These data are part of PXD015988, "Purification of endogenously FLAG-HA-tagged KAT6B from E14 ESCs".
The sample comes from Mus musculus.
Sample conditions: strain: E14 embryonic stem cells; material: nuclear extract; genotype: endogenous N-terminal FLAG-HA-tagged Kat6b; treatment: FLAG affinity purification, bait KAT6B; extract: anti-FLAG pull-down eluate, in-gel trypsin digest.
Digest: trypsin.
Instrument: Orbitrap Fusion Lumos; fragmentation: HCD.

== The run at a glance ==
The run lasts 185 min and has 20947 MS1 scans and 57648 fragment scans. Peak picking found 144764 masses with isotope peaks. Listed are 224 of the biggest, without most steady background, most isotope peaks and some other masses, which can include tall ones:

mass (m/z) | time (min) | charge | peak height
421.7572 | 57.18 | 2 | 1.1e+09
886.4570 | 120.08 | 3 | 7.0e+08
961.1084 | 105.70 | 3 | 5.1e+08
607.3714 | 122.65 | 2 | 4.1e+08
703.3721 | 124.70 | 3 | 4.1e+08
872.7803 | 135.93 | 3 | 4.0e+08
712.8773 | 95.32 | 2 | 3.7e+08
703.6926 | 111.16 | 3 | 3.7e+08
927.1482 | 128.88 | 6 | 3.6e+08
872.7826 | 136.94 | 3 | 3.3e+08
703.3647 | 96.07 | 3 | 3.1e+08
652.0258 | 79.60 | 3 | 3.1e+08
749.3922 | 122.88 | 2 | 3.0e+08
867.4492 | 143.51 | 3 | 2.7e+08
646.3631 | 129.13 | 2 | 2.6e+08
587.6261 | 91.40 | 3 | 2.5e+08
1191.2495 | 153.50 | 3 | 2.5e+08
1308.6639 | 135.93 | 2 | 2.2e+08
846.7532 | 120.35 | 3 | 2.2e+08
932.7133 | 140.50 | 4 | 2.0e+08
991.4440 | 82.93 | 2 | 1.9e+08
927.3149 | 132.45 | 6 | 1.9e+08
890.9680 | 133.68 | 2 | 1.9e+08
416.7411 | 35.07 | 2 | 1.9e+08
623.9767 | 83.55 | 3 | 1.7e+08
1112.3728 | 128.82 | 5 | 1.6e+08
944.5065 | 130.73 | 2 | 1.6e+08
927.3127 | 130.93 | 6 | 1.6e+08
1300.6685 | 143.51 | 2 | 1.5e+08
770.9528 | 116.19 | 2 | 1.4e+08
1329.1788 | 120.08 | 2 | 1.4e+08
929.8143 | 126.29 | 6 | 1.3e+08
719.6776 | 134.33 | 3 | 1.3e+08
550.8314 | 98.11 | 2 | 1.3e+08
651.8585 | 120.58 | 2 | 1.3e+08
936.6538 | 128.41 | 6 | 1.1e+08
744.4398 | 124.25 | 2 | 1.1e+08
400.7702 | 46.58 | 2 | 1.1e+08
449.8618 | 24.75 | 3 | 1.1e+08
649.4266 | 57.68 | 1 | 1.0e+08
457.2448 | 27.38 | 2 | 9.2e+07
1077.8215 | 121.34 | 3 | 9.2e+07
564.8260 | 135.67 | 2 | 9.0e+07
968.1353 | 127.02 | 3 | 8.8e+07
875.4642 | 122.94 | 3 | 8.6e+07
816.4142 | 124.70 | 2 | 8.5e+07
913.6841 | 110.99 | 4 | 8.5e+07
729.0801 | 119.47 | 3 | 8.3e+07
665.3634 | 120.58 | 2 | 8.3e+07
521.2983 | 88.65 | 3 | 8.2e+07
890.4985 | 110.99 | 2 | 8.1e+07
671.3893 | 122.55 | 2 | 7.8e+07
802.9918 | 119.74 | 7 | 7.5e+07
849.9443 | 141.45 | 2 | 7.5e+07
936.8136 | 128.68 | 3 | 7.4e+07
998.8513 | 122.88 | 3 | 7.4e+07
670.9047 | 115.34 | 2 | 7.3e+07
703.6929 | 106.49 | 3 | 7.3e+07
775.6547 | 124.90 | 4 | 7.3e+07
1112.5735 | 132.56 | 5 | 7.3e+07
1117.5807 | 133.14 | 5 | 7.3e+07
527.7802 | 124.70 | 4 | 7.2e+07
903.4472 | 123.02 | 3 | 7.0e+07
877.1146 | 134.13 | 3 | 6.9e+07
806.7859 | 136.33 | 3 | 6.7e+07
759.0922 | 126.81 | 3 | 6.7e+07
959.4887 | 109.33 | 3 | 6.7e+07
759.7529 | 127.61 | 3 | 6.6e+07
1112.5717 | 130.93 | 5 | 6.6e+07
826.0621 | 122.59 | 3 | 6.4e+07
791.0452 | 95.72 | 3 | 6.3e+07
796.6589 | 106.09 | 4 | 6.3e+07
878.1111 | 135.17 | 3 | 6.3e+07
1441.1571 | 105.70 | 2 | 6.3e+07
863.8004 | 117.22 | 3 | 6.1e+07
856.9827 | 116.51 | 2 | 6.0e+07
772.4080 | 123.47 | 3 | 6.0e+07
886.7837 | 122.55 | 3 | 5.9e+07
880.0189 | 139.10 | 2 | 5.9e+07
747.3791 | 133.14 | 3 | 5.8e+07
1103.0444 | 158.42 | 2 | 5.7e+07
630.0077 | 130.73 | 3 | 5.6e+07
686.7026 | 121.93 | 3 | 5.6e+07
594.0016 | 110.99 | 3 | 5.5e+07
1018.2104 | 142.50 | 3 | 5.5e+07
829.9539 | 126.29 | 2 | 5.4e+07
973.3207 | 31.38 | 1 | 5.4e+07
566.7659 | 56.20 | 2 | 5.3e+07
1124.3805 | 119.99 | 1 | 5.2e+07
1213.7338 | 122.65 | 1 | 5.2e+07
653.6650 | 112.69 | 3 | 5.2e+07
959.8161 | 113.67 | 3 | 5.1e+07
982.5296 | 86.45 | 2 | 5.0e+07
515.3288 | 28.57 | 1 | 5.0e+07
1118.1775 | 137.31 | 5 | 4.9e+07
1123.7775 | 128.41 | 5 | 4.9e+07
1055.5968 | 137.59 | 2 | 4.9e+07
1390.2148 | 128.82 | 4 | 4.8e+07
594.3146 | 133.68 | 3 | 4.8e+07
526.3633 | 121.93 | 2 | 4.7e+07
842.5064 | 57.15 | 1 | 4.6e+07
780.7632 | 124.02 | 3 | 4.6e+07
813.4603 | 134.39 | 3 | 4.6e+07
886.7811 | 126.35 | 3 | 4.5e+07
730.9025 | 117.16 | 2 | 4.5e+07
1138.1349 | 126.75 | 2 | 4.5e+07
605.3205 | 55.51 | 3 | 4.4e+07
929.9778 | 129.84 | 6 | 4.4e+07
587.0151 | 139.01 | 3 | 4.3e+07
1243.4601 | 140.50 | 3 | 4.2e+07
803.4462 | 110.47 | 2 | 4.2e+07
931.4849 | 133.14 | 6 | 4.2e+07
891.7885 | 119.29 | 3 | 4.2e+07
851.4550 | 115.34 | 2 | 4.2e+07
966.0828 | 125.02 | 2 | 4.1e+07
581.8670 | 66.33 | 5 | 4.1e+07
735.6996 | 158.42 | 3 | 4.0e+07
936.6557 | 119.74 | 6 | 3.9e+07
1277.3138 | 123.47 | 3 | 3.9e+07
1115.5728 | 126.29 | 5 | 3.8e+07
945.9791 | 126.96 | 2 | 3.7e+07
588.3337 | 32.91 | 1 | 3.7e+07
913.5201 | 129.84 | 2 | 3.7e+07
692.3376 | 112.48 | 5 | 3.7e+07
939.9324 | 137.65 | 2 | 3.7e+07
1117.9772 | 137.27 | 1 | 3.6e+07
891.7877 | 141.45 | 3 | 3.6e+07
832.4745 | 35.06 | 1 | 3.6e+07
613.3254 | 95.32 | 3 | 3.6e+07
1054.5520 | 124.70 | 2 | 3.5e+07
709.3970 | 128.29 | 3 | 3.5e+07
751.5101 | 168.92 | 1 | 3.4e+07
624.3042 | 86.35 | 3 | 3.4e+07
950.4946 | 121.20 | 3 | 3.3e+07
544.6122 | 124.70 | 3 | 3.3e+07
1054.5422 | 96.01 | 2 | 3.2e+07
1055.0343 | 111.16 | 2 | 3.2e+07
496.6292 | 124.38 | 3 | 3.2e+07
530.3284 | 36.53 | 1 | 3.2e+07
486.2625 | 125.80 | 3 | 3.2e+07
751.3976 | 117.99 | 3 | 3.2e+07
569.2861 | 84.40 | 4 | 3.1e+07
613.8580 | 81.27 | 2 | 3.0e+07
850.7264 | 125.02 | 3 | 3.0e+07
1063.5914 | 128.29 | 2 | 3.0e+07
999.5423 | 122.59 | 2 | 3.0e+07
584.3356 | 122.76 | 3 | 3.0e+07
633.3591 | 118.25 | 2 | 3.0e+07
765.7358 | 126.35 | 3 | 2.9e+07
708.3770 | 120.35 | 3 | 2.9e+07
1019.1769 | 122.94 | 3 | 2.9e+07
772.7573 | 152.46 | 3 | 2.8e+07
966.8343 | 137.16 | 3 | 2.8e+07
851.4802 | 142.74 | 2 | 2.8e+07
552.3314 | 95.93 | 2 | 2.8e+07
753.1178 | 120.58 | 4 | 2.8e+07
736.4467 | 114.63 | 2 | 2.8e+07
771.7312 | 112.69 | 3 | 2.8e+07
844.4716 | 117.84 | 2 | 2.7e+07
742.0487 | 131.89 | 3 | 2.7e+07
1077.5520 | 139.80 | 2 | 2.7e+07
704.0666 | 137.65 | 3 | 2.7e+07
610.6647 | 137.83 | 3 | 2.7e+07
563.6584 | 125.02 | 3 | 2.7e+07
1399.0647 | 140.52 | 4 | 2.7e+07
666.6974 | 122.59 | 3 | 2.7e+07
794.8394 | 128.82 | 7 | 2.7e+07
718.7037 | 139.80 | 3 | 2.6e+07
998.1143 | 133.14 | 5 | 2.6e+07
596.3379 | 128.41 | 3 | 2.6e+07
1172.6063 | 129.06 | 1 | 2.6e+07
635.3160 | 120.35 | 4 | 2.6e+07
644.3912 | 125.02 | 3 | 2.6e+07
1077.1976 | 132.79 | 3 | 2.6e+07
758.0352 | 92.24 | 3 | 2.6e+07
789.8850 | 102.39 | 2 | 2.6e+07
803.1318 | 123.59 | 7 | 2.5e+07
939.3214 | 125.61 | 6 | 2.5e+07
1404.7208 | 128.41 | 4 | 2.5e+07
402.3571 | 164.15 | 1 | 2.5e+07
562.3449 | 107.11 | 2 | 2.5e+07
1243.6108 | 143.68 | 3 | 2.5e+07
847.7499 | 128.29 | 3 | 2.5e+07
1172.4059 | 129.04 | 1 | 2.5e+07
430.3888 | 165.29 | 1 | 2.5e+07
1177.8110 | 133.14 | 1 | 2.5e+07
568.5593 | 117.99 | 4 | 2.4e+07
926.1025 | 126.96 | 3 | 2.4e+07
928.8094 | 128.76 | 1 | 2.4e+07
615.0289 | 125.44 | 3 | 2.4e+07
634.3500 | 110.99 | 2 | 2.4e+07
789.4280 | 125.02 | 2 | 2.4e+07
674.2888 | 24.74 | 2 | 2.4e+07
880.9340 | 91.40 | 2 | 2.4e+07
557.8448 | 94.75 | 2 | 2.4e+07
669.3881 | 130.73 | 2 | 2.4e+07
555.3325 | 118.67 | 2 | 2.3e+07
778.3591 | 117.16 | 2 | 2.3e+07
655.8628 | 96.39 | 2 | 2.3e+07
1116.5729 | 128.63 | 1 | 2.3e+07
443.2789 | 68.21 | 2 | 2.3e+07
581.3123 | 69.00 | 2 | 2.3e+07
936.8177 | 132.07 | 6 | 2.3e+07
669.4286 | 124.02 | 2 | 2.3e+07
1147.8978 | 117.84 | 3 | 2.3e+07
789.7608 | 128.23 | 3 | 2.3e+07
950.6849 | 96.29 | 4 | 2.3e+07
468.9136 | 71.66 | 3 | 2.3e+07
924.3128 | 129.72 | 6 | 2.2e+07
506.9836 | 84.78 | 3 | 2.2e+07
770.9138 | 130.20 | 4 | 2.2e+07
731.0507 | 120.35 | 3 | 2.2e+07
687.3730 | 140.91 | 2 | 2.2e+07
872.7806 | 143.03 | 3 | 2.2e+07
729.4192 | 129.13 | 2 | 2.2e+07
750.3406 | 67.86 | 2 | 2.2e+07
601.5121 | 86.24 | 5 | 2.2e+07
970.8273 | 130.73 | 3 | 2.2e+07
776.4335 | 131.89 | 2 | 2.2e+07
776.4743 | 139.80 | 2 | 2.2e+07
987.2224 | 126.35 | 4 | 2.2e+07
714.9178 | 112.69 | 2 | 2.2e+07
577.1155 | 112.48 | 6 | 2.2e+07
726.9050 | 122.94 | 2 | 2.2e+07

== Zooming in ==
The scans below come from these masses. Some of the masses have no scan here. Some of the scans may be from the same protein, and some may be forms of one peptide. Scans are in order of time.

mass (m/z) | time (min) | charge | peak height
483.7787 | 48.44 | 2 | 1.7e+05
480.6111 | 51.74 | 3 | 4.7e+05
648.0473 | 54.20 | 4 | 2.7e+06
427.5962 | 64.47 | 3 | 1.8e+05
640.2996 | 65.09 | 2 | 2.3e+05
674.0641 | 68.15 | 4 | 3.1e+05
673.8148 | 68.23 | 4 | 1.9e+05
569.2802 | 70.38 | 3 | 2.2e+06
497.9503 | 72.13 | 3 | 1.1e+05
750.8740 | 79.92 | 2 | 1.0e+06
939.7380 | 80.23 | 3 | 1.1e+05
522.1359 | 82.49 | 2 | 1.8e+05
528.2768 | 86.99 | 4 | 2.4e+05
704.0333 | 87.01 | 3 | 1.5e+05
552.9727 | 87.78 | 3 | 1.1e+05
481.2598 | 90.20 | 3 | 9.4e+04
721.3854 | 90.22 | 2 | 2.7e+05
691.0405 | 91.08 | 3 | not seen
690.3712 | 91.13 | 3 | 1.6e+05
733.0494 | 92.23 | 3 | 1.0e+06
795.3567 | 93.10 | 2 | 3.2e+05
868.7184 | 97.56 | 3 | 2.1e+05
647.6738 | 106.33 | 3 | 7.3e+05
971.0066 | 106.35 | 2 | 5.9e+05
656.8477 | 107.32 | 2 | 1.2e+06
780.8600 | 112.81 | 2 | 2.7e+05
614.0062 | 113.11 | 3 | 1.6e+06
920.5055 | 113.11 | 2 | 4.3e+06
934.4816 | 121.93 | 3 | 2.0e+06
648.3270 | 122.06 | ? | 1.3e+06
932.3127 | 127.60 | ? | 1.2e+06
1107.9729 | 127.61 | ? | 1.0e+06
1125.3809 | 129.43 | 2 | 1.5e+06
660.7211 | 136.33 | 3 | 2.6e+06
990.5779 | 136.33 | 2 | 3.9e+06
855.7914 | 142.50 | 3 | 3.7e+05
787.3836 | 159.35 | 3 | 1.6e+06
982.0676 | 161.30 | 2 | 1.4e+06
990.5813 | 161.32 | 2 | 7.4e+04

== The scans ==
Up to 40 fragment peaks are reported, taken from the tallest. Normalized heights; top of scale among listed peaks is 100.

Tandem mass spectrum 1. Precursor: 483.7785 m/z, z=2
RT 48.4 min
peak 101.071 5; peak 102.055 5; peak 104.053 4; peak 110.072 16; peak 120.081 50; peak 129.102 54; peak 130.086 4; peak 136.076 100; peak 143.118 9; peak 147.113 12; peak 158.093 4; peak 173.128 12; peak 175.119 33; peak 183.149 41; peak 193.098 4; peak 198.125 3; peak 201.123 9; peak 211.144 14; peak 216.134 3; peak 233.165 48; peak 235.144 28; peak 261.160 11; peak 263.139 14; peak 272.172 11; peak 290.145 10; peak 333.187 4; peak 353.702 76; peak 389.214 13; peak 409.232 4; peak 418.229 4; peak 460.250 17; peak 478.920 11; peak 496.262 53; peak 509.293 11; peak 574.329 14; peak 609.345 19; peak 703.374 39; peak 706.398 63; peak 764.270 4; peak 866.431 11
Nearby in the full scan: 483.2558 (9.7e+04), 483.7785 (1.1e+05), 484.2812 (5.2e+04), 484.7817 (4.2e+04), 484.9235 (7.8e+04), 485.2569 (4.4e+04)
Fragment ions:
175.119: y(1) +R
272.172: y(2) +P
409.232: y(3) +H
496.262: y(4) +S
609.345: y(5) +I
706.398: y(6) +P
353.702: y(6)^2
261.160: b(2) +FL
158.093: y(1)-NH3
233.165: a(2)
173.128: int IS-CO
183.149: int LP-CO
201.123: int IS
211.144: int LP
110.072: immonium H
120.081: immonium F
Peptide call: FLPISHPR, confident, 99%

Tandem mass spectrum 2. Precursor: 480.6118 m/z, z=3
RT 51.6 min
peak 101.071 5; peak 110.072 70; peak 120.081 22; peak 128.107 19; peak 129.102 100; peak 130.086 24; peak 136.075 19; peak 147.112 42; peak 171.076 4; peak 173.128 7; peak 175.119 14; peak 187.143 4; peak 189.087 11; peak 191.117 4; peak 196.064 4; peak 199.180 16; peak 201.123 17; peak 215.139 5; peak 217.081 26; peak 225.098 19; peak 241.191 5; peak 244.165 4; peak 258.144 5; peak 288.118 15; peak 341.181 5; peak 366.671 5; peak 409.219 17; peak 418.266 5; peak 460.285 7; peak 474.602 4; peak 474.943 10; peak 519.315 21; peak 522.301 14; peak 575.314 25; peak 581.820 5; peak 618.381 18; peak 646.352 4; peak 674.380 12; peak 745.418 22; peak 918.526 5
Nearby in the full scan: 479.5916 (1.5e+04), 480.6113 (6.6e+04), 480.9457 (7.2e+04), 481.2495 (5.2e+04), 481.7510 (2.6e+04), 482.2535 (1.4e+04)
Fragment ions:
147.112: y(1) +K
418.266: y(4) +GTI
519.315: y(5) +T
618.381: y(6) +V
918.526: y(9) +GDK
225.098: b(2) +HS
409.219: b(4) +LA
522.301: b(5) +I
129.102: y(1)-H2O
130.086: y(1)-NH3
201.123: y(4)-NH3^2
581.820: b(12)-H2O^2
187.143: int TI-CO
215.139: int TI
258.144: int VTG
110.072: immonium H
Peptide call: HSLAIGDKVTGTIK, confident, 99%

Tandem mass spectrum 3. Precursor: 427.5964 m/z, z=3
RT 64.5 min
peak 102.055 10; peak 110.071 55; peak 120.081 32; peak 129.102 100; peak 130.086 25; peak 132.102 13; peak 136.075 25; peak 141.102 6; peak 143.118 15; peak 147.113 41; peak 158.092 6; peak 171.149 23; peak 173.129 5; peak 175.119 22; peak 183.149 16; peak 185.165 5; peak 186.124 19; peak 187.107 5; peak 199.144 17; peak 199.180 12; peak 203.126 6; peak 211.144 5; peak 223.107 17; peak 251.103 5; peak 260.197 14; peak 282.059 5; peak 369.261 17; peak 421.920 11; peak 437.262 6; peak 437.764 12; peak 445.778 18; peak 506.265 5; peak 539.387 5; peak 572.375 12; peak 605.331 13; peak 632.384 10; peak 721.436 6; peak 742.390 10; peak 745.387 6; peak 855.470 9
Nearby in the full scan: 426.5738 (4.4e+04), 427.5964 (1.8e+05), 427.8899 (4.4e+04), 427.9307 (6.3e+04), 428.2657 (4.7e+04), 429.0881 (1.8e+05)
Fragment ions:
147.113: y(1) +K
260.197: y(2) +L
506.265: y(4) +DM
605.331: y(5) +V
742.390: y(6) +H
855.470: y(7) +L
539.387: b(5)
445.778: b(8)^2 +HVD
129.102: y(1)-H2O
130.086: y(1)-NH3
211.144: b(2)-NH3
437.262: b(8)-NH3^2
421.920: precursor-NH3^3
110.071: immonium H
Peptide call: KVVVLHVDMLK, confident, 99%

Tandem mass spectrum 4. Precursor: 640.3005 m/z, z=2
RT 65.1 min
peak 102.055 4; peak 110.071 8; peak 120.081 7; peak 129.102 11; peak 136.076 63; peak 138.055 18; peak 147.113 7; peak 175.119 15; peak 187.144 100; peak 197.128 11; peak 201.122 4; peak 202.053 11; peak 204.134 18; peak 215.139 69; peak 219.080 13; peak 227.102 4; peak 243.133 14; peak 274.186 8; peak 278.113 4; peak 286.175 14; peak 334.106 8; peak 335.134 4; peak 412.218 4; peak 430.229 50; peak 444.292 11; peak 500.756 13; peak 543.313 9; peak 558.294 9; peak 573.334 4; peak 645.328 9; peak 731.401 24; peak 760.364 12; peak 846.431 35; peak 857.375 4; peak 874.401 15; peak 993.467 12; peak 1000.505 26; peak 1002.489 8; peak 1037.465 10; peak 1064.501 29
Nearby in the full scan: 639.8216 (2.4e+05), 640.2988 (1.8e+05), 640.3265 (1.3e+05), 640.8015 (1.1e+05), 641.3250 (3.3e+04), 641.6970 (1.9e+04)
Fragment ions:
147.113: y(1) +K
204.134: y(2) +G
430.229: y(4) +PE
543.313: y(5) +L
760.364: y(7) +GC(cam)
874.401: y(8) +N
1037.465: y(9) +Y
243.133: b(2) +EL
129.102: y(1)-H2O
412.218: y(4)-H2O
857.375: y(8)-NH3
102.055: a(1)
215.139: a(2)
227.102: int PE
278.113: int YN
335.134: int YNG
136.076: immonium Y
Peptide call: ELYNGC(cam)LPEGK, confident, 99%

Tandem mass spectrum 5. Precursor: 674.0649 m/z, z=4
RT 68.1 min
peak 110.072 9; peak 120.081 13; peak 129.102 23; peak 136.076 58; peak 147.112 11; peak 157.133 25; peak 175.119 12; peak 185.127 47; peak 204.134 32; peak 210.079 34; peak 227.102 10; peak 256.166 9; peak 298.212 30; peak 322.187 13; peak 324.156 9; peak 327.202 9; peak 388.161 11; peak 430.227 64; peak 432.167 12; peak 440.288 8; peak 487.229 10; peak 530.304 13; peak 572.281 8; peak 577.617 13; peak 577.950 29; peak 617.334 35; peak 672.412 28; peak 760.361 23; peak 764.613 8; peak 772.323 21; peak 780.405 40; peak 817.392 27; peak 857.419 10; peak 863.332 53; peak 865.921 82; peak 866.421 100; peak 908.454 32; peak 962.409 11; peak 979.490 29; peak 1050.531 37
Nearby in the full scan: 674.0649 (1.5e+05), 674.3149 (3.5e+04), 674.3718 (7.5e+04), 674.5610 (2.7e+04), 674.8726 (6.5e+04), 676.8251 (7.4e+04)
Fragment ions:
147.112: y(1) +K
204.134: y(2) +G
430.227: y(4) +PE
760.361: y(7) +GC(cam)L
817.392: y(14)^2
865.921: y(15)^2 +P
577.617: y(15)^3
388.161: b(3) +YSH
487.229: b(4) +V
863.332: b(7) +SEC(cam)
432.167: b(7)^2
962.409: b(8) +V
129.102: y(1)-H2O
857.419: y(15)-NH3^2
227.102: int PE
324.156: int PPE
110.072: immonium H
136.076: immonium Y
577.950: y(15)^3 M+1
866.421: y(15)^2 M+1
Peptide call: YSHVSEC(cam)VPPEKELYNGC(cam)LPEGK with an M+1 precursor, probable, 90%

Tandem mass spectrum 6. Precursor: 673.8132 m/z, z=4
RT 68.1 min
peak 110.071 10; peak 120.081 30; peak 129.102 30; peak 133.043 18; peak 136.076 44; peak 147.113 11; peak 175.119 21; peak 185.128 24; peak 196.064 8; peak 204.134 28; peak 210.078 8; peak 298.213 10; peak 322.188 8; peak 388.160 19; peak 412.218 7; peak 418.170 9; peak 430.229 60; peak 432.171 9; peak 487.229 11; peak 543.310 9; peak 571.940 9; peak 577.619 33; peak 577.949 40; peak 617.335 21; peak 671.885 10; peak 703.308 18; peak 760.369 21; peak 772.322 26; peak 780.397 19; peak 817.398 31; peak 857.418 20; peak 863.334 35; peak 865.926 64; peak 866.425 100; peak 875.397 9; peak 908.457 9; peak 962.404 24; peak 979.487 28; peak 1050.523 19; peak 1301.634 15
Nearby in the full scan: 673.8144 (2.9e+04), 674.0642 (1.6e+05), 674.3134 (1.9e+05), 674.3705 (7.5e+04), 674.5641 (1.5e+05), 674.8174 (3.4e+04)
Compared with scan 4, this peptide measures about 1412.64 Da heavier. Recurring here: scan 4's y(1), y(2), y(4), y(5) and y(7).
Fragment ions:
147.113: y(1) +K
204.134: y(2) +G
430.229: y(4) +PE
543.310: y(5) +L
760.369: y(7) +GC(cam)
817.398: y(14)^2
865.926: y(15)^2 +P
577.619: y(15)^3
388.160: b(3) +YSH
487.229: b(4) +V
703.308: b(6) +SE
863.334: b(7) +C(cam)
432.171: b(7)^2
962.404: b(8) +V
129.102: y(1)-H2O
412.218: y(4)-H2O
857.418: y(15)-NH3^2
110.071: immonium H
133.043: immonium C(cam)
136.076: immonium Y
577.949: y(15)^3 M+1
866.425: y(15)^2 M+1
Peptide call: YSHVSEC(cam)VPPEKELYNGC(cam)LPEGK, confident, 99%
Probable second peptide in the scan: ALIAAQYSGAQVR (2+), giving y(1) 175.119, b(2) 185.128, b(3) 298.213, y(6) 617.335, y(7) 780.397, y(8) 908.457

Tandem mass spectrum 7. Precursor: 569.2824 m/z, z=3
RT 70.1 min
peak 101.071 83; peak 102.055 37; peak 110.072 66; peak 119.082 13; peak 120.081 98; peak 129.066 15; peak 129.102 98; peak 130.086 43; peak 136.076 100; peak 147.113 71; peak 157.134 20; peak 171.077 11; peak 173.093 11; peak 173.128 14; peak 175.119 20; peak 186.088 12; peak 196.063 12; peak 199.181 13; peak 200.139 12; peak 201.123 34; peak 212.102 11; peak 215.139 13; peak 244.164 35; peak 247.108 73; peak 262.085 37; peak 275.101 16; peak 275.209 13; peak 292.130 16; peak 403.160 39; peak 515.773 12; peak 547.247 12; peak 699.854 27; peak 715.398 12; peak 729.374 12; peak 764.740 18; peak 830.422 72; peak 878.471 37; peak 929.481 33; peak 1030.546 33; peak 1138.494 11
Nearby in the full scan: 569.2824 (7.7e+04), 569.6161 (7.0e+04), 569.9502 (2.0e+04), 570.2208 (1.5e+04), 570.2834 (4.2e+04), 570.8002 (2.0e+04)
Fragment ions:
147.113: y(1) +K
275.209: y(2) +K
729.374: y(5) +C(cam)FF
830.422: y(6) +T
929.481: y(7) +V
1030.546: y(8) +T
515.773: y(8)^2
292.130: b(2) +QY
129.102: y(1)-H2O
130.086: y(1)-NH3
275.101: b(2)-NH3
403.160: b(3)-NH3
101.071: a(1)
129.066: int AG
173.128: int TV-CO
186.088: int GQ
201.123: int TV
262.085: int TC(cam)
120.081: immonium F
136.076: immonium Y
Peptide call: QYQAGQTVTC(cam)FFKK, confident, 99%

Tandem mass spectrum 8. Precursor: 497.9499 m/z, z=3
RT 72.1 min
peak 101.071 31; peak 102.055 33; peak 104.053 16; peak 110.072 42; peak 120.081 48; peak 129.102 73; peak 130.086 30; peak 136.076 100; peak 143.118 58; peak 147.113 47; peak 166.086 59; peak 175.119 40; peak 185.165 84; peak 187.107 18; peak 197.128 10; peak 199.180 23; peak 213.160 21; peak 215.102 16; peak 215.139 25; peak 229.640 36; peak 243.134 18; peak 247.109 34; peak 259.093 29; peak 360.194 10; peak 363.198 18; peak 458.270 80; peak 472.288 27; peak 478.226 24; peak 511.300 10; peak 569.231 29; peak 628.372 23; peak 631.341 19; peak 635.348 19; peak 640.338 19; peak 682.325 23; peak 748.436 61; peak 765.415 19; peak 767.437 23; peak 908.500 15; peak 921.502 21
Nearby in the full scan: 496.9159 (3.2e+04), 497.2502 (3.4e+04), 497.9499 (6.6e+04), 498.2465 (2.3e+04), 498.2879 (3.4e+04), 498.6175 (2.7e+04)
Fragment ions:
147.113: y(1) +K
908.500: y(7)
511.300: y(8)^2 +I
640.338: y(10)^2 +EE
213.160: b(2) +VI
129.102: y(1)-H2O
130.086: y(1)-NH3
631.341: y(10)-H2O^2
185.165: a(2)
102.055: immonium E
136.076: immonium Y
Peptide call: VIEEIYEKEIVK, probable, 90%

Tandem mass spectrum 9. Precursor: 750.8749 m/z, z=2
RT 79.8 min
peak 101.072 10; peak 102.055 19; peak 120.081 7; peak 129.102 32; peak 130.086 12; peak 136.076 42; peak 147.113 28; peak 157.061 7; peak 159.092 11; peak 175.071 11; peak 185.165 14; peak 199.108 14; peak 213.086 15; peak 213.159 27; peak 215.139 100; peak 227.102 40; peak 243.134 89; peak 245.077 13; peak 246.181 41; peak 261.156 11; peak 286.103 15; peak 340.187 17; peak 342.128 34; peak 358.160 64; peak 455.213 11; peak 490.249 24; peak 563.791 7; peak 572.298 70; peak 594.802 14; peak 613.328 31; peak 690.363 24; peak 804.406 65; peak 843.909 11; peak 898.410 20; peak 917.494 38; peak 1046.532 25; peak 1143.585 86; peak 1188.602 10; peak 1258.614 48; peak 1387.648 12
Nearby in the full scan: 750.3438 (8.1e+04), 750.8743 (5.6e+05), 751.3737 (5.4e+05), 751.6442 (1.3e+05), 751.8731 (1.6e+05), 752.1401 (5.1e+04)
Fragment ions:
147.113: y(1) +K
246.181: y(2) +V
490.249: y(4) +ED
690.363: y(6) +SI
804.406: y(7) +N
917.494: y(8) +I
1046.532: y(9) +E
1143.585: y(10) +P
572.298: y(10)^2
1258.614: y(11) +D
1387.648: y(12) +E
243.134: b(2) +IE
358.160: b(3) +D
455.213: b(4) +P
898.410: b(8)
129.102: y(1)-H2O
130.086: y(1)-NH3
215.139: a(2)
199.108: int PE-CO
213.086: int DP
227.102: int PE
245.077: int ED
340.187: int PEI
342.128: int EDP
102.055: immonium E
Peptide call: IEDPEINSIEDVK, confident, 99%

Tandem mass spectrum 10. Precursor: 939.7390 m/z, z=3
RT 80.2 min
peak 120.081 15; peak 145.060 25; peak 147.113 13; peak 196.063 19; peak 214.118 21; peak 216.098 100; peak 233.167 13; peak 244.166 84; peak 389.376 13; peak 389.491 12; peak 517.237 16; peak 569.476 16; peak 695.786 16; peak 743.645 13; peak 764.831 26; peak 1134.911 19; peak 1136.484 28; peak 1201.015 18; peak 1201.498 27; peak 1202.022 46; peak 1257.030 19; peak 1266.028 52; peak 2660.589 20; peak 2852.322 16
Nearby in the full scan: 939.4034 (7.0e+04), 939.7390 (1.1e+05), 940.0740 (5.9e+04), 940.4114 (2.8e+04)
Fragment ions:
147.113: y(1) +K
244.166: y(2) +P
1136.484: y(20)^2
1201.015: y(21)^2 +E
145.060: b(2) +SG
216.098: b(3) +A
1257.030: y(22)-NH3^2
Peptide call: SGAAEEDDSGVEVYYREGEDEVGEPK with an M+1 precursor, possible, 60%

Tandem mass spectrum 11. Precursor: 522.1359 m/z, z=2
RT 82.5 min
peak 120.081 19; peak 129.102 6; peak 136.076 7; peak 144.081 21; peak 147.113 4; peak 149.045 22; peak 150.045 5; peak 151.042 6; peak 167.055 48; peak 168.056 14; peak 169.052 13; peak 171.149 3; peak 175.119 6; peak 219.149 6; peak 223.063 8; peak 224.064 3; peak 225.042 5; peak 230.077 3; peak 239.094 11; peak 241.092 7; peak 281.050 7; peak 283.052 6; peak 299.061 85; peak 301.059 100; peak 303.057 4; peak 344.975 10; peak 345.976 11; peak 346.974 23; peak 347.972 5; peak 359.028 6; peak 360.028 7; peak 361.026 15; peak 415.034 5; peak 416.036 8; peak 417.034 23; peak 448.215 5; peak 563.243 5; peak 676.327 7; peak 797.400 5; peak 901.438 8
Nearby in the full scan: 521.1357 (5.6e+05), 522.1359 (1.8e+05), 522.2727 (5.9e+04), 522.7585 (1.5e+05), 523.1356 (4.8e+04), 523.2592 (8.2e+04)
Fragment ions: -
Peptide call: no peptide assigned

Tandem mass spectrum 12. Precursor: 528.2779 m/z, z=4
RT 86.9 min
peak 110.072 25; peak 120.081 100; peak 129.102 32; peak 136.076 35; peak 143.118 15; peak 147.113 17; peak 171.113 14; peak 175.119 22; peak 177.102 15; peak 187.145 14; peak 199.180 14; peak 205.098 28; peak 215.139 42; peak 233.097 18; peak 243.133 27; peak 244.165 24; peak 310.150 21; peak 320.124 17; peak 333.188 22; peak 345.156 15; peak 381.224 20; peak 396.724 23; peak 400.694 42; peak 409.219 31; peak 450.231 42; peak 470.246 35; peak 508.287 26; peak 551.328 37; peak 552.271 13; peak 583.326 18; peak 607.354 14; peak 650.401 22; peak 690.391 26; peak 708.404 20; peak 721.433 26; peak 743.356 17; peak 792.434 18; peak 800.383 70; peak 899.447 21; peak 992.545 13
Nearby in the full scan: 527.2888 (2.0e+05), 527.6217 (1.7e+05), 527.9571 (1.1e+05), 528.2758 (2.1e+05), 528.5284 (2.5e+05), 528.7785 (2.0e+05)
Fragment ions:
175.119: y(1) +R
333.188: y(3) +AS
470.246: y(4) +H
583.326: y(5) +I
743.356: y(6) +C(cam)
800.383: y(7) +G
400.694: y(7)^2
899.447: y(8) +V
450.231: y(8)^2
552.271: y(10)^2 +GF
310.150: b(3) +ATH
409.219: b(4) +V
508.287: b(5) +V
607.354: b(6) +V
708.404: b(7) +T
690.391: b(7)-H2O
177.102: int GF-CO
187.145: int TL-CO
205.098: int GF
215.139: int TL
320.124: int DGF
110.072: immonium H
120.081: immonium F
Peptide call: ATHVVVTLADGFVGC(cam)IHASR, confident, 99%
Probable second peptide in the scan: IETMLGDVAVAVHPK (3+), giving y(1) 147.113, b(2) 243.133, y(2) 244.165, y(3) 381.224, y(5) 551.328, y(6) 650.401, y(7) 721.433, y(10) 992.545

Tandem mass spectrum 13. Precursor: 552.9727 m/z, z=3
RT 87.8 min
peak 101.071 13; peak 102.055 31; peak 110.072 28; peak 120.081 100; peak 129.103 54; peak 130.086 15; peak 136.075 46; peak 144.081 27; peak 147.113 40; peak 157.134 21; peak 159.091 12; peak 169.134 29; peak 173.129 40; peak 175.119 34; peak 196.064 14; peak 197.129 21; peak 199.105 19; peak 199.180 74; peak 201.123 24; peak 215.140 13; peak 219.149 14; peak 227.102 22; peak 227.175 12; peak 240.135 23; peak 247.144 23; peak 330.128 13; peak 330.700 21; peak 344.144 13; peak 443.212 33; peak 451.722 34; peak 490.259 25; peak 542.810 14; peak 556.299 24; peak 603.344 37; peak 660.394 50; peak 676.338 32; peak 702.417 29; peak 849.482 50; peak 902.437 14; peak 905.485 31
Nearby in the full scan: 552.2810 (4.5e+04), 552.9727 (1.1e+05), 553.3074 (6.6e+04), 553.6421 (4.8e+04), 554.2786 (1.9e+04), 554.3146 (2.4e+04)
Fragment ions:
147.113: y(1) +K
660.394: y(6)
330.700: y(6)^2
905.485: y(9) +GTS
227.175: b(2) +IL
556.299: b(5) +DDV
129.103: y(1)-H2O
130.086: y(1)-NH3
199.180: a(2)
330.128: int DDV
344.144: int LDD
443.212: int LDDV
Peptide call: ILDDVPVGTSPTTTLK, probable, 90%

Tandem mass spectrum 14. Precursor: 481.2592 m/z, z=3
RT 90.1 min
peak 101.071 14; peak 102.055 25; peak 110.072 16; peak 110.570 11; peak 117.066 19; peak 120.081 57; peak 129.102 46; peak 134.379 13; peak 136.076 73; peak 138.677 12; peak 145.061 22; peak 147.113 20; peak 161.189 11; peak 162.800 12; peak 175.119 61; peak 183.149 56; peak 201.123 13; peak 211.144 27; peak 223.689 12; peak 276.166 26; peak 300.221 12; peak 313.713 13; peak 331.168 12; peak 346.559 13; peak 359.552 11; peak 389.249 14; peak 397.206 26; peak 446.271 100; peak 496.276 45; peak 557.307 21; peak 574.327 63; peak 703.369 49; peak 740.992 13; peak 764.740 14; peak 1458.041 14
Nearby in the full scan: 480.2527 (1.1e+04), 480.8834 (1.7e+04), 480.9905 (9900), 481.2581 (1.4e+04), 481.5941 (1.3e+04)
Fragment ions:
175.119: y(1) +R
276.166: y(2) +T
389.249: y(3) +L
446.271: y(4) +G
574.327: y(5) +Q
703.369: y(6) +E
145.061: b(2) +GS
557.307: y(5)-NH3
117.066: a(2)
397.206: int PLGE
496.276: int PLGEV
101.071: immonium Q
102.055: immonium E
Peptide call: GSPLGEVVEQGLTR, confident, 99%

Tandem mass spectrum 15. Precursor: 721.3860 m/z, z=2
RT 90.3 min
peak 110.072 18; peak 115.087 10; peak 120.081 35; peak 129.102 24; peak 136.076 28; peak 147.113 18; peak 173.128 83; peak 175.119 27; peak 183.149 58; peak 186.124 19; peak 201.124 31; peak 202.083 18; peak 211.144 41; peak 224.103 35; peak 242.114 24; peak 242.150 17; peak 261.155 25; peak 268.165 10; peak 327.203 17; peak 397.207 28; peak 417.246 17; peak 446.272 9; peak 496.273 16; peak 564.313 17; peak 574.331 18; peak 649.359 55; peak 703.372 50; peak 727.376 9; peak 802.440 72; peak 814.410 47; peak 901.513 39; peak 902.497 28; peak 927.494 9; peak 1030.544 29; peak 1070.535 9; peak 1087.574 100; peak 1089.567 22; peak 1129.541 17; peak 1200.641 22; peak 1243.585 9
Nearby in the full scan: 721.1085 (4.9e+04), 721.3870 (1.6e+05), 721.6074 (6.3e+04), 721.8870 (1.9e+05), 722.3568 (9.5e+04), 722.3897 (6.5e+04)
Same neutral mass as scan 14, in a different charge state and at about the same time. The peaks in common include that scan's y(1), y(4), y(5) and y(6).
Fragment ions:
175.119: y(1) +R
446.272: y(4) +GLT
574.331: y(5) +Q
703.372: y(6) +E
802.440: y(7) +V
901.513: y(8) +V
1030.544: y(9) +E
1087.574: y(10) +G
649.359: y(12)^2 +PL
242.114: b(3) +GSP
224.103: b(3)-H2O
183.149: int PL-CO
211.144: int PL
268.165: int PLG
397.207: int PLGE
496.273: int PLGEV
Peptide call: GSPLGEVVEQGLTR, confident, 99%
Probable second peptide in the scan: SLNSDISYFGVGGK (2+), giving y(1) 147.113, b(2) 201.124, y(3) 261.155, y(5) 417.246, y(6) 564.313, y(7) 727.376, y(8) 814.410, y(9) 927.494

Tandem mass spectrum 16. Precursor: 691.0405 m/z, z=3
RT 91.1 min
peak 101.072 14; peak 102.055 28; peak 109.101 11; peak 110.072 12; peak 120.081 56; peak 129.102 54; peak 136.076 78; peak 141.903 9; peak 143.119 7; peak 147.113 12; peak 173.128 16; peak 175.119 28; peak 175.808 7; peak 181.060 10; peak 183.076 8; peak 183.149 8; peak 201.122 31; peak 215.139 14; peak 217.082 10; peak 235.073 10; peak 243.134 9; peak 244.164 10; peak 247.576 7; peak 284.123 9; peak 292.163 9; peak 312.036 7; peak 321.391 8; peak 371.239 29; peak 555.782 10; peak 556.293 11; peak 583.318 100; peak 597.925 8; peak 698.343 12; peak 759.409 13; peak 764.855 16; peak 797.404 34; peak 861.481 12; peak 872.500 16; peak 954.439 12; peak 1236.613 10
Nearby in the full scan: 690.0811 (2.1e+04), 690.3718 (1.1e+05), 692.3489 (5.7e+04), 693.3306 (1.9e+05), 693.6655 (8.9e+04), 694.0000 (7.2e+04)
Fragment ions:
175.119: y(1) +R
371.239: y(3) +VP
583.318: y(5) +PD
292.163: y(5)^2
698.343: y(6) +D
797.404: y(7) +V
759.409: b(7)
872.500: b(8) +I
101.072: immonium Q
102.055: immonium E
120.081: immonium F
Peptide call: KFQVGQAIEATVVDPDVPR with an M+2 precursor, probable, 90%

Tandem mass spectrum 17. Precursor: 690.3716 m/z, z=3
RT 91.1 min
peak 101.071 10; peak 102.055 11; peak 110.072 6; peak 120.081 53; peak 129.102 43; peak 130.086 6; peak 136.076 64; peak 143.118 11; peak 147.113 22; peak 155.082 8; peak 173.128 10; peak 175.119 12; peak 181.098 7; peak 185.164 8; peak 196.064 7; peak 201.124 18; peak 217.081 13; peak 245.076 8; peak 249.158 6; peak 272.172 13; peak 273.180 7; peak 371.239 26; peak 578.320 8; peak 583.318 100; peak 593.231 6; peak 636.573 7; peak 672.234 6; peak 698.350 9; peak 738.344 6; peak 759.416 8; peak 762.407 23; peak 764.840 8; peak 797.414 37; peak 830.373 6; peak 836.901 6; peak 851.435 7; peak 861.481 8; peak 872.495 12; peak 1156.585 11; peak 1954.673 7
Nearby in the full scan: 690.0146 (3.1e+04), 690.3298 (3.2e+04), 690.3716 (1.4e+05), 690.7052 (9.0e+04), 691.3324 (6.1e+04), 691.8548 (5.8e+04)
Fragment ions:
175.119: y(1) +R
272.172: y(2) +P
371.239: y(3) +V
583.318: y(5) +PD
698.350: y(6) +D
797.414: y(7) +V
759.416: b(7)
872.495: b(8) +I
1156.585: b(11)-NH3
173.128: int TV-CO
201.124: int TV
101.071: immonium Q
102.055: immonium E
120.081: immonium F
Peptide call: KFQVGQAIEATVVDPDVPR, probable, 90%

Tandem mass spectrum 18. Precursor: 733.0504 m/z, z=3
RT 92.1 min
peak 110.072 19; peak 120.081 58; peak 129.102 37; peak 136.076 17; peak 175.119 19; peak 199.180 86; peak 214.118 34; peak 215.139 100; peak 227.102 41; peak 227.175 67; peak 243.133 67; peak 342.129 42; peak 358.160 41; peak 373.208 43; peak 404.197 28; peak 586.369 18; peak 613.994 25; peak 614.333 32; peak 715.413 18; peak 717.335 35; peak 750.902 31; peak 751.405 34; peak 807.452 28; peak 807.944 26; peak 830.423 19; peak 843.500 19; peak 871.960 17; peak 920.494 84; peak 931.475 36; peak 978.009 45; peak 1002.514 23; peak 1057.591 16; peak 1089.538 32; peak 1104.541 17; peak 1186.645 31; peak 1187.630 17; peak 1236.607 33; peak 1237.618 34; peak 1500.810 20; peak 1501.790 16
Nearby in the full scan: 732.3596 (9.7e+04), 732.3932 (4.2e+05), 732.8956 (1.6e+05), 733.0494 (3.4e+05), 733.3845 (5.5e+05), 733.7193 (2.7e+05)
Against scan 9, this peptide measures about 696.39 Da heavier. Shared peaks include scan 9's b(2) and b(3). Shifted by that mass, divided by the ion's charge: scan 9's y(1) to 843.500 (y(7) here), y(4) to 1186.645 (y(10) here), y(7) to 1500.810 (y(13) here), y(10)^2 to 920.494 (y(16)^2 here).
Fragment ions:
175.119: y(1) +R
586.369: y(5)
715.413: y(6) +E
843.500: y(7) +K
1057.591: y(9) +DV
1186.645: y(10) +E
1500.810: y(13) +NSI
750.902: y(13)^2
807.452: y(14)^2 +I
871.960: y(15)^2 +E
920.494: y(16)^2 +P
613.994: y(16)^3
978.009: y(17)^2 +D
243.133: b(2) +IE
358.160: b(3) +D
215.139: a(2)
342.129: int EDP
614.333: y(16)^3 M+1
751.405: y(13)^2 M+1
Peptide call: IEDPEINSIEDVKEGQLLR, confident, 99%
Probable second peptide in the scan: LLFSATLTQDPEK (2+), giving b(2) 227.175, y(3) 373.208, y(7) 830.423, y(8) 931.475, y(9) 1002.514, y(10) 1089.538, b(11) 1187.630, y(11) 1236.607

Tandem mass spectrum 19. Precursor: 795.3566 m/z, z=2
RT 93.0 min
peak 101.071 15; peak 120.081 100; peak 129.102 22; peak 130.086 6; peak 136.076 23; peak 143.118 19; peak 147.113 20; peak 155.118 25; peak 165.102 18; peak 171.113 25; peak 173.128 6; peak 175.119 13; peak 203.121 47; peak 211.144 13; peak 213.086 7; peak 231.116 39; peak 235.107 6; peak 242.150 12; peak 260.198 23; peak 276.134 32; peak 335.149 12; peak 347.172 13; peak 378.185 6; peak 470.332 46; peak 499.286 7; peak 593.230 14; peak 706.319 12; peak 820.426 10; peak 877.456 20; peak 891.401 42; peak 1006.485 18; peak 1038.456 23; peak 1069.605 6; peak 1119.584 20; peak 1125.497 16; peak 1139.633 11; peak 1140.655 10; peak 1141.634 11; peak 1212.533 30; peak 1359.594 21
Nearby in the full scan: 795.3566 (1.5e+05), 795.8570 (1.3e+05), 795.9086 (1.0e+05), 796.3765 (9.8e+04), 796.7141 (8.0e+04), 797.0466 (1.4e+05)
Fragment ions:
175.119: y(1) +R
335.149: y(2) +C(cam)
593.230: y(4) +EE
706.319: y(5) +I
891.401: y(7) +GQ
1038.456: y(8) +F
1125.497: y(9) +S
1212.533: y(10) +S
1359.594: y(11) +F
231.116: b(2) +VM
378.185: b(3) +F
203.121: a(2)
235.107: int FS
242.150: int QI
101.071: immonium Q
120.081: immonium F
Peptide call: VMFSSFGQIEEC(cam)R, confident, 99%

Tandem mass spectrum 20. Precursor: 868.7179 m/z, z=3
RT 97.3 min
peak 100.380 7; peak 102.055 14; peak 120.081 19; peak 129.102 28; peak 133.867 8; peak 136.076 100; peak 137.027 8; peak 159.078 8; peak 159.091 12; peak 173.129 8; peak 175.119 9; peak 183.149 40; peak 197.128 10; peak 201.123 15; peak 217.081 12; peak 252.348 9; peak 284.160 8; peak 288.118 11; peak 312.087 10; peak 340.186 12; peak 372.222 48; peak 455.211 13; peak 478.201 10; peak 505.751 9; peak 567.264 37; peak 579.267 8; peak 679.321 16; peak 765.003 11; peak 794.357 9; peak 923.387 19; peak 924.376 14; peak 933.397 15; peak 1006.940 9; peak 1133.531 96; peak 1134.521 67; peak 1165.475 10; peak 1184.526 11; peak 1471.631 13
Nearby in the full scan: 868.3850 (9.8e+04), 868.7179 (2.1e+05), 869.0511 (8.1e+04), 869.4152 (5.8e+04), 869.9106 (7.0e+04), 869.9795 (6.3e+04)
Fragment ions:
372.222: y(3) +PQK
679.321: y(5) +FC(cam)
794.357: y(6) +D
923.387: y(7) +E
1133.531: y(9) +PL
567.264: y(9)^2
933.397: b(8)
129.102: y(1)-H2O
1165.475: b(10)-H2O
173.129: int LS-CO
201.123: int LS
217.081: int SE
288.118: int SEA
340.186: int PLE
455.211: int PLED
102.055: immonium E
120.081: immonium F
136.076: immonium Y
Peptide call: VSM(ox)FHLSDSYSEAPLEDFC(cam)PQK with an M+1 precursor, probable, 90%

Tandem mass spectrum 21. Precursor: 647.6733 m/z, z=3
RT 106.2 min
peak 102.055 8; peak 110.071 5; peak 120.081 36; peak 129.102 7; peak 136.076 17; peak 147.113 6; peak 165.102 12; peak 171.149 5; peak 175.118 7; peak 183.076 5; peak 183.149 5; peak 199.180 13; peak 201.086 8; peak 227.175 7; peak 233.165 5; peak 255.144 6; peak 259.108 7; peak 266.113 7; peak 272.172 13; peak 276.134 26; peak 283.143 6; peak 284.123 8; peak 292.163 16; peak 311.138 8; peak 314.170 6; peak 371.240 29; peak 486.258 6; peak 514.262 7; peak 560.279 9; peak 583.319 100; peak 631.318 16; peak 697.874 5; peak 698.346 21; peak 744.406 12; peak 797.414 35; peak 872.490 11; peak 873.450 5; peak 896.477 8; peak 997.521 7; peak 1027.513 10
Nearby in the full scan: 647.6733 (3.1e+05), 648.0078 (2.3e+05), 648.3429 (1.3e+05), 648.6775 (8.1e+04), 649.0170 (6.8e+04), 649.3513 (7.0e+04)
Compared with scan 17, this peptide measures about 128.09 Da lighter. The peaks in common include scan 17's y(1), y(2), y(3), y(5), y(6) and y(7). Shifted by that mass: scan 17's b(7) to 631.318 (b(6) here), b(8) to 744.406 (b(7) here).
Fragment ions:
175.118: y(1) +R
272.172: y(2) +P
371.240: y(3) +V
583.319: y(5) +PD
292.163: y(5)^2
698.346: y(6) +D
797.414: y(7) +V
896.477: y(8) +V
997.521: y(9) +T
276.134: b(2) +FQ
560.279: b(5) +VGQ
631.318: b(6) +A
744.406: b(7) +I
873.450: b(8) +E
255.144: y(2)-NH3
259.108: b(2)-NH3
1027.513: b(10)-H2O
183.076: int EA-H2O
201.086: int EA
314.170: int AIE
102.055: immonium E
120.081: immonium F
Peptide call: FQVGQAIEATVVDPDVPR, confident, 99%

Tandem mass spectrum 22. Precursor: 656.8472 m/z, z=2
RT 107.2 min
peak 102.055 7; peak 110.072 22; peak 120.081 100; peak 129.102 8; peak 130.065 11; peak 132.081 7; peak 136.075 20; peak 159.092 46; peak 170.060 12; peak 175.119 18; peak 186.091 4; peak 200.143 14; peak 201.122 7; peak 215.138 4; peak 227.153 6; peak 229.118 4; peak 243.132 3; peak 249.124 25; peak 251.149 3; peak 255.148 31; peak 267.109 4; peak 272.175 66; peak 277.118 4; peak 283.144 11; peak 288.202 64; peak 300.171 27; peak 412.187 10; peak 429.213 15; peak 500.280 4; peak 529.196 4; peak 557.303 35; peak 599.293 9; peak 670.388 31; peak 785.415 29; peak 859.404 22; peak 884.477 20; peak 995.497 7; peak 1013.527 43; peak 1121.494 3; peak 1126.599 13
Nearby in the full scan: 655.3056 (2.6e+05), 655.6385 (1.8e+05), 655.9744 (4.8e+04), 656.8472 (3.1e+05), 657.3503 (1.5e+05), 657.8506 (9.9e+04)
Fragment ions:
175.119: y(1) +R
288.202: y(2) +I
500.280: y(4) +PD
557.303: y(5) +G
670.388: y(6) +I
785.415: y(7) +D
884.477: y(8) +V
1013.527: y(9) +E
1126.599: y(10) +L
300.171: b(2) +WL
429.213: b(3) +E
272.175: a(2)
201.122: int EV-CO
215.138: int LE-CO
229.118: int EV
243.132: int LE
102.055: immonium E
159.092: immonium W
Peptide call: WLEVDIGPDIR, confident, 99%

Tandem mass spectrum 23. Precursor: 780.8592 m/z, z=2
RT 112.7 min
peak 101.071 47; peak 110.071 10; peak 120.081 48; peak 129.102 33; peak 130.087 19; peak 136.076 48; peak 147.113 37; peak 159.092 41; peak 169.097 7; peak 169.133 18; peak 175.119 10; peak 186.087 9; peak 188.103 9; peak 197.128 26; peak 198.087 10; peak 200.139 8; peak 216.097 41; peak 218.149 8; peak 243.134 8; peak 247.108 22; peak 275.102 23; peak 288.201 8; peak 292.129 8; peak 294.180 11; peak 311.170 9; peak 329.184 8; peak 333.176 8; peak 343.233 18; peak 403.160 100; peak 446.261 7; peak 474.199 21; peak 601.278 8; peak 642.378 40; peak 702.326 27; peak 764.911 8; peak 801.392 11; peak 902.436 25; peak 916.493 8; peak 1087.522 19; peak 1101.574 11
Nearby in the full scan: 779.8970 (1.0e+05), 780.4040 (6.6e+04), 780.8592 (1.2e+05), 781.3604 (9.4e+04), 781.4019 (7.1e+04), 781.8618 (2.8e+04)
Fragment ions:
147.113: y(1) +K
294.180: y(2) +F
601.278: y(4) +C(cam)F
702.326: y(5) +T
801.392: y(6) +V
902.436: y(7) +T
1087.522: y(9) +GQ
275.102: b(2) +(pyro)-QY
403.160: b(3) +Q
474.199: b(4) +A
129.102: y(1)-H2O
130.087: y(1)-NH3
247.108: a(2)
186.087: int GQ
292.129: int YQ
101.071: immonium Q
120.081: immonium F
136.076: immonium Y
Peptide call: (pyro)-QYQAGQTVTC(cam)FFK, confident, 99%
Probable second peptide in the scan: NTLEWC(cam)LPVIDAK (2+), giving b(2) 216.097, y(2) 218.149, b(3) 329.184, y(3) 333.176, y(4) 446.261, y(6) 642.378, y(9) 1101.574

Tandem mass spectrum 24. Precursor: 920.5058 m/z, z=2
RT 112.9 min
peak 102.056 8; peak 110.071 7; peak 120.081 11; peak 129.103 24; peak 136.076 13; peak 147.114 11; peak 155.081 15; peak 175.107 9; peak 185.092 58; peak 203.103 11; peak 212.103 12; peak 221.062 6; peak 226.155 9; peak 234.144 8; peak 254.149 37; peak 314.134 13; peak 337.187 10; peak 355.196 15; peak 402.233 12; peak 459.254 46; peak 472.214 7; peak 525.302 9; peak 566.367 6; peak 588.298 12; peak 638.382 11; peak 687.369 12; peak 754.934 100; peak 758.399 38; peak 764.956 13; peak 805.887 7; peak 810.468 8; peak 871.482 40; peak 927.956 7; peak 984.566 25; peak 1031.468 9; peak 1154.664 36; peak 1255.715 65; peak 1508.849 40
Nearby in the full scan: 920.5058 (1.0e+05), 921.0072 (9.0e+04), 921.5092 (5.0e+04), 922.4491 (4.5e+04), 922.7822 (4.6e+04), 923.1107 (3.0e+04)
Fragment ions:
147.114: y(1) +K
234.144: y(2) +S
402.233: y(4) +PA
459.254: y(5) +G
588.298: y(6) +E
687.369: y(7) +V
758.399: y(8) +A
871.482: y(9) +L
984.566: y(10) +I
1154.664: y(12) +GL
1255.715: y(13) +T
1508.849: y(16) +PGV
754.934: y(16)^2
203.103: b(2) +TT
129.103: y(1)-H2O
185.092: b(2)-H2O
314.134: b(3)-H2O
175.107: a(2)
155.081: int PG
254.149: int PGV
355.196: int PGVT
525.302: int PGVTGL
102.056: immonium E
Peptide call: TTEPGVTGLILAVEGPASK, confident, 99%

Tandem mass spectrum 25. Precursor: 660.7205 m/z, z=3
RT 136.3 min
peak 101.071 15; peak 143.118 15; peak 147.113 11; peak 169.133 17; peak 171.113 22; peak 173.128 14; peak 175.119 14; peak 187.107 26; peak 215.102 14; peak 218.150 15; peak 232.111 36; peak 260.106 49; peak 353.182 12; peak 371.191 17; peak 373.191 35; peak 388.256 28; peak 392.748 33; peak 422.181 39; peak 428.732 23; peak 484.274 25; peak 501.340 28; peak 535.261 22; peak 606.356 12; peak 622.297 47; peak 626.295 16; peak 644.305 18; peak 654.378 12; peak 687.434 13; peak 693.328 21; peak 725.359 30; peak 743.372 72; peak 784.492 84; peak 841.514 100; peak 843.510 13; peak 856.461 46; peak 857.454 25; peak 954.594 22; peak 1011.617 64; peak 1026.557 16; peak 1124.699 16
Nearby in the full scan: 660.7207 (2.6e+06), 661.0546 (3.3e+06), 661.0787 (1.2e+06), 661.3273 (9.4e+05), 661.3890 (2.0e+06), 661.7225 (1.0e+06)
Fragment ions:
147.113: y(1) +K
218.150: y(2) +A
388.256: y(4) +GL
501.340: y(5) +L
687.434: y(7) +SV
784.492: y(8) +P
392.748: y(8)^2
841.514: y(9) +G
954.594: y(10) +L
1011.617: y(11) +G
1124.699: y(12) +I
260.106: b(2) +C(cam)V
373.191: b(3) +L
644.305: b(6) +PSS
743.372: b(7) +V
856.461: b(8) +I
1026.557: b(10) +IG
626.295: b(6)-H2O
725.359: b(7)-H2O
232.111: a(2)
143.118: int IG-CO
171.113: int IG
187.107: int SV
371.191: int PSSV
484.274: int PSSVI
Peptide call: C(cam)VLPSSVIIGLGPSVLGLAK, confident, 99%

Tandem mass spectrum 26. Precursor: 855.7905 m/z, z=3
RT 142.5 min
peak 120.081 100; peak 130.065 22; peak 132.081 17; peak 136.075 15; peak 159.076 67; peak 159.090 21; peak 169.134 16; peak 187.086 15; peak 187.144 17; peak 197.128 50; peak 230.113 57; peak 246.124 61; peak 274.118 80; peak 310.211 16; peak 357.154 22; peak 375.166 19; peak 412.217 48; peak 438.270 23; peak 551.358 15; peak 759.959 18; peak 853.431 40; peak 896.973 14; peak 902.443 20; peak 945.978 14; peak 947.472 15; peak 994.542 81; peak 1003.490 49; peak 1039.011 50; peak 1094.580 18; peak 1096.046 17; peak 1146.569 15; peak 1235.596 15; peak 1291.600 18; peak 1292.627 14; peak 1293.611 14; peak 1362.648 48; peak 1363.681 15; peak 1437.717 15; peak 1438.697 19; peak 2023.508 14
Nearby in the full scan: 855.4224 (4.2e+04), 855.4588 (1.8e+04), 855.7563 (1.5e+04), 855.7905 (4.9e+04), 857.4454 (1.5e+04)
Fragment ions: -
Peptide call: no reliable match

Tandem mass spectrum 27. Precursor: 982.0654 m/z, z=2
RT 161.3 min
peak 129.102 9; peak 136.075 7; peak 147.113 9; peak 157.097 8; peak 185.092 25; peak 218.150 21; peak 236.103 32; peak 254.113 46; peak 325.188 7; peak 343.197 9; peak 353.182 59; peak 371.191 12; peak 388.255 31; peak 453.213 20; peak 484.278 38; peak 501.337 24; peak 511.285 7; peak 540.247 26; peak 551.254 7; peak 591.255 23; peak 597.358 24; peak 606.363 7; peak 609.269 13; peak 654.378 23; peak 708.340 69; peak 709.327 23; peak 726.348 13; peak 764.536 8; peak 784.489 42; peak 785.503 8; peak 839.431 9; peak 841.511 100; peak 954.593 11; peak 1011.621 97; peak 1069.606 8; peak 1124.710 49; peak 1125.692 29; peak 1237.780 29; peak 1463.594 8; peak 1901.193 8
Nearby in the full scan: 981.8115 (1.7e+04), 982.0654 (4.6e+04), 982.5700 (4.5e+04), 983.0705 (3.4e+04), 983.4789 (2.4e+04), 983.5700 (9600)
Relative to scan 25, the neutral mass is about 17.02 Da lighter. The peaks in common include that scan's y(2), y(4), y(5), y(8), y(9), y(10), y(11) and y(12). Moved by the same mass: scan 25's b(7) to 726.348, b(8) to 839.431.
Fragment ions:
147.113: y(1) +K
218.150: y(2) +A
388.255: y(4) +GL
501.337: y(5) +L
784.489: y(8) +PSV
841.511: y(9) +G
954.593: y(10) +L
1011.621: y(11) +G
1124.710: y(12) +I
1237.780: y(13) +I
453.213: b(4)
540.247: b(5) +S
726.348: b(7) +SV
839.431: b(8) +I
129.102: y(1)-H2O
609.269: b(6)-H2O
708.340: b(7)-H2O
157.097: int PS-CO
185.092: int PS
325.188: int GLGP
371.191: int PSSV
484.278: int PSSVI
597.358: int PSSVII
Peptide call: C(pyrocam)VLPSSVIIGLGPSVLGLAK, likely, 70%

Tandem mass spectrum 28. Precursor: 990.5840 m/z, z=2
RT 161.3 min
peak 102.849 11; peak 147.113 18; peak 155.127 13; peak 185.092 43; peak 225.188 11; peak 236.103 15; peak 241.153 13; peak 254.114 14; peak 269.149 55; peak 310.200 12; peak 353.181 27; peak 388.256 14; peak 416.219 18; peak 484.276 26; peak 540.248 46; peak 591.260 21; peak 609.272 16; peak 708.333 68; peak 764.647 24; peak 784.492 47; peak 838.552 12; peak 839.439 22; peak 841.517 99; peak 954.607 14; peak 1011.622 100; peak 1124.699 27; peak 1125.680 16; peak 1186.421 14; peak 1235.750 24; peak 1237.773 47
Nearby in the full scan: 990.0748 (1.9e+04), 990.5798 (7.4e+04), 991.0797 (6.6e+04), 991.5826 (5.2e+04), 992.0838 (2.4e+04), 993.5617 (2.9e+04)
The same neutral mass as scan 25, at another charge, but 25 min later. Shared peaks include scan 25's y(1), y(4), y(8), y(9), y(10), y(11) and y(12).
Fragment ions:
147.113: y(1) +K
388.256: y(4) +GLA
784.492: y(8)
841.517: y(9) +G
954.607: y(10) +L
1011.622: y(11) +G
1124.699: y(12) +I
1237.773: y(13) +I
185.092: int PS
484.276: int PSSVI
Peptide call: C(cam)VLPSSVIIGLGPSVLGLAK, probable, 90%

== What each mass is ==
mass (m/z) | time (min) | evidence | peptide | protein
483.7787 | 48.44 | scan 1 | FLPISHPR | Pdcd11
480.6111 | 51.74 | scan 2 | HSLAIGDKVTGTIK | Pdcd11
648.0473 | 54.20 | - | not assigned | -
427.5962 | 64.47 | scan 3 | KVVVLHVDMLK | Pdcd11
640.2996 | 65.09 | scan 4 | ELYNGC(cam)LPEGK | Pdcd11
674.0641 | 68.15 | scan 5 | YSHVSEC(cam)VPPEKELYNGC(cam)LPEGK with an M+1 precursor | Pdcd11
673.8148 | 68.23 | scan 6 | YSHVSEC(cam)VPPEKELYNGC(cam)LPEGK | Pdcd11
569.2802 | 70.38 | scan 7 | QYQAGQTVTC(cam)FFKK | Pdcd11
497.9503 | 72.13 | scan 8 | VIEEIYEKEIVK | Aqr
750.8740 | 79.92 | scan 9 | IEDPEINSIEDVK | Pdcd11
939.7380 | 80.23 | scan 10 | SGAAEEDDSGVEVYYREGEDEVGEPK with an M+1 precursor (uncertain) | Pdcd11, if the peptide is right
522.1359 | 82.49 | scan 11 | not assigned | -
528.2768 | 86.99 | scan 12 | ATHVVVTLADGFVGC(cam)IHASR | Pdcd11
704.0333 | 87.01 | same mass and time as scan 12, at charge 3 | ATHVVVTLADGFVGC(cam)IHASR | Pdcd11
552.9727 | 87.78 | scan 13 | ILDDVPVGTSPTTTLK | Pdcd11
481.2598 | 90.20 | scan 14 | GSPLGEVVEQGLTR | Dap3
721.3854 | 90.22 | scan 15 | GSPLGEVVEQGLTR | Dap3
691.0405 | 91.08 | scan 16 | KFQVGQAIEATVVDPDVPR with an M+2 precursor | Pdcd11
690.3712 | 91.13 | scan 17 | KFQVGQAIEATVVDPDVPR | Pdcd11
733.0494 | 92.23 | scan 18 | IEDPEINSIEDVKEGQLLR | Pdcd11
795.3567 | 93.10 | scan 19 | VMFSSFGQIEEC(cam)R | Celf1
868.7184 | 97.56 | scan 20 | VSM(ox)FHLSDSYSEAPLEDFC(cam)PQK with an M+1 precursor | Pdcd11
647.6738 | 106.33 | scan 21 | FQVGQAIEATVVDPDVPR | Pdcd11
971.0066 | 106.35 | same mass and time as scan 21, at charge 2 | FQVGQAIEATVVDPDVPR | Pdcd11
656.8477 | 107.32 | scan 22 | WLEVDIGPDIR | Pdcd11
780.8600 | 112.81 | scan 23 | (pyro)-QYQAGQTVTC(cam)FFK | Pdcd11
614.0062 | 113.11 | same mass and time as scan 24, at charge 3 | TTEPGVTGLILAVEGPASK | Pdcd11
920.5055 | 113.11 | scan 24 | TTEPGVTGLILAVEGPASK | Pdcd11
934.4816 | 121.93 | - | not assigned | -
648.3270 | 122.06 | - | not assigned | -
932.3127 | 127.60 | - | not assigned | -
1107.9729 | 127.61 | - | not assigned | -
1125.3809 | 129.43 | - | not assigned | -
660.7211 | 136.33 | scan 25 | C(cam)VLPSSVIIGLGPSVLGLAK | Pdcd11
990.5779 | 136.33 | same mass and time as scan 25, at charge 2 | C(cam)VLPSSVIIGLGPSVLGLAK | Pdcd11
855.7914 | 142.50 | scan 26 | not assigned | -
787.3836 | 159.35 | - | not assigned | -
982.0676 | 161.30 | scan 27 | C(pyrocam)VLPSSVIIGLGPSVLGLAK (uncertain) | Pdcd11, if the peptide is right
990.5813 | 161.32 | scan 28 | C(cam)VLPSSVIIGLGPSVLGLAK | Pdcd11

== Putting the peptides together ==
- Scans 1, 2, 3, 4, 5, 6, 7, 9, 12, 13, 16, 17, 18, 20, 21, 22, 23, 24, 25 and 28: 17 peptides of Protein RRP5 homolog (Pdcd11, Q6NS46). These scans cover residues 893-903, 982-1000, 1042-1055, 1059-1094, 1114-1121, 1156-1169, 1176-1186, 1207-1225, 1269-1290, 1321-1339 and 1344-1386 of its 1862 residues. Scans 10 and 27 may belong here too.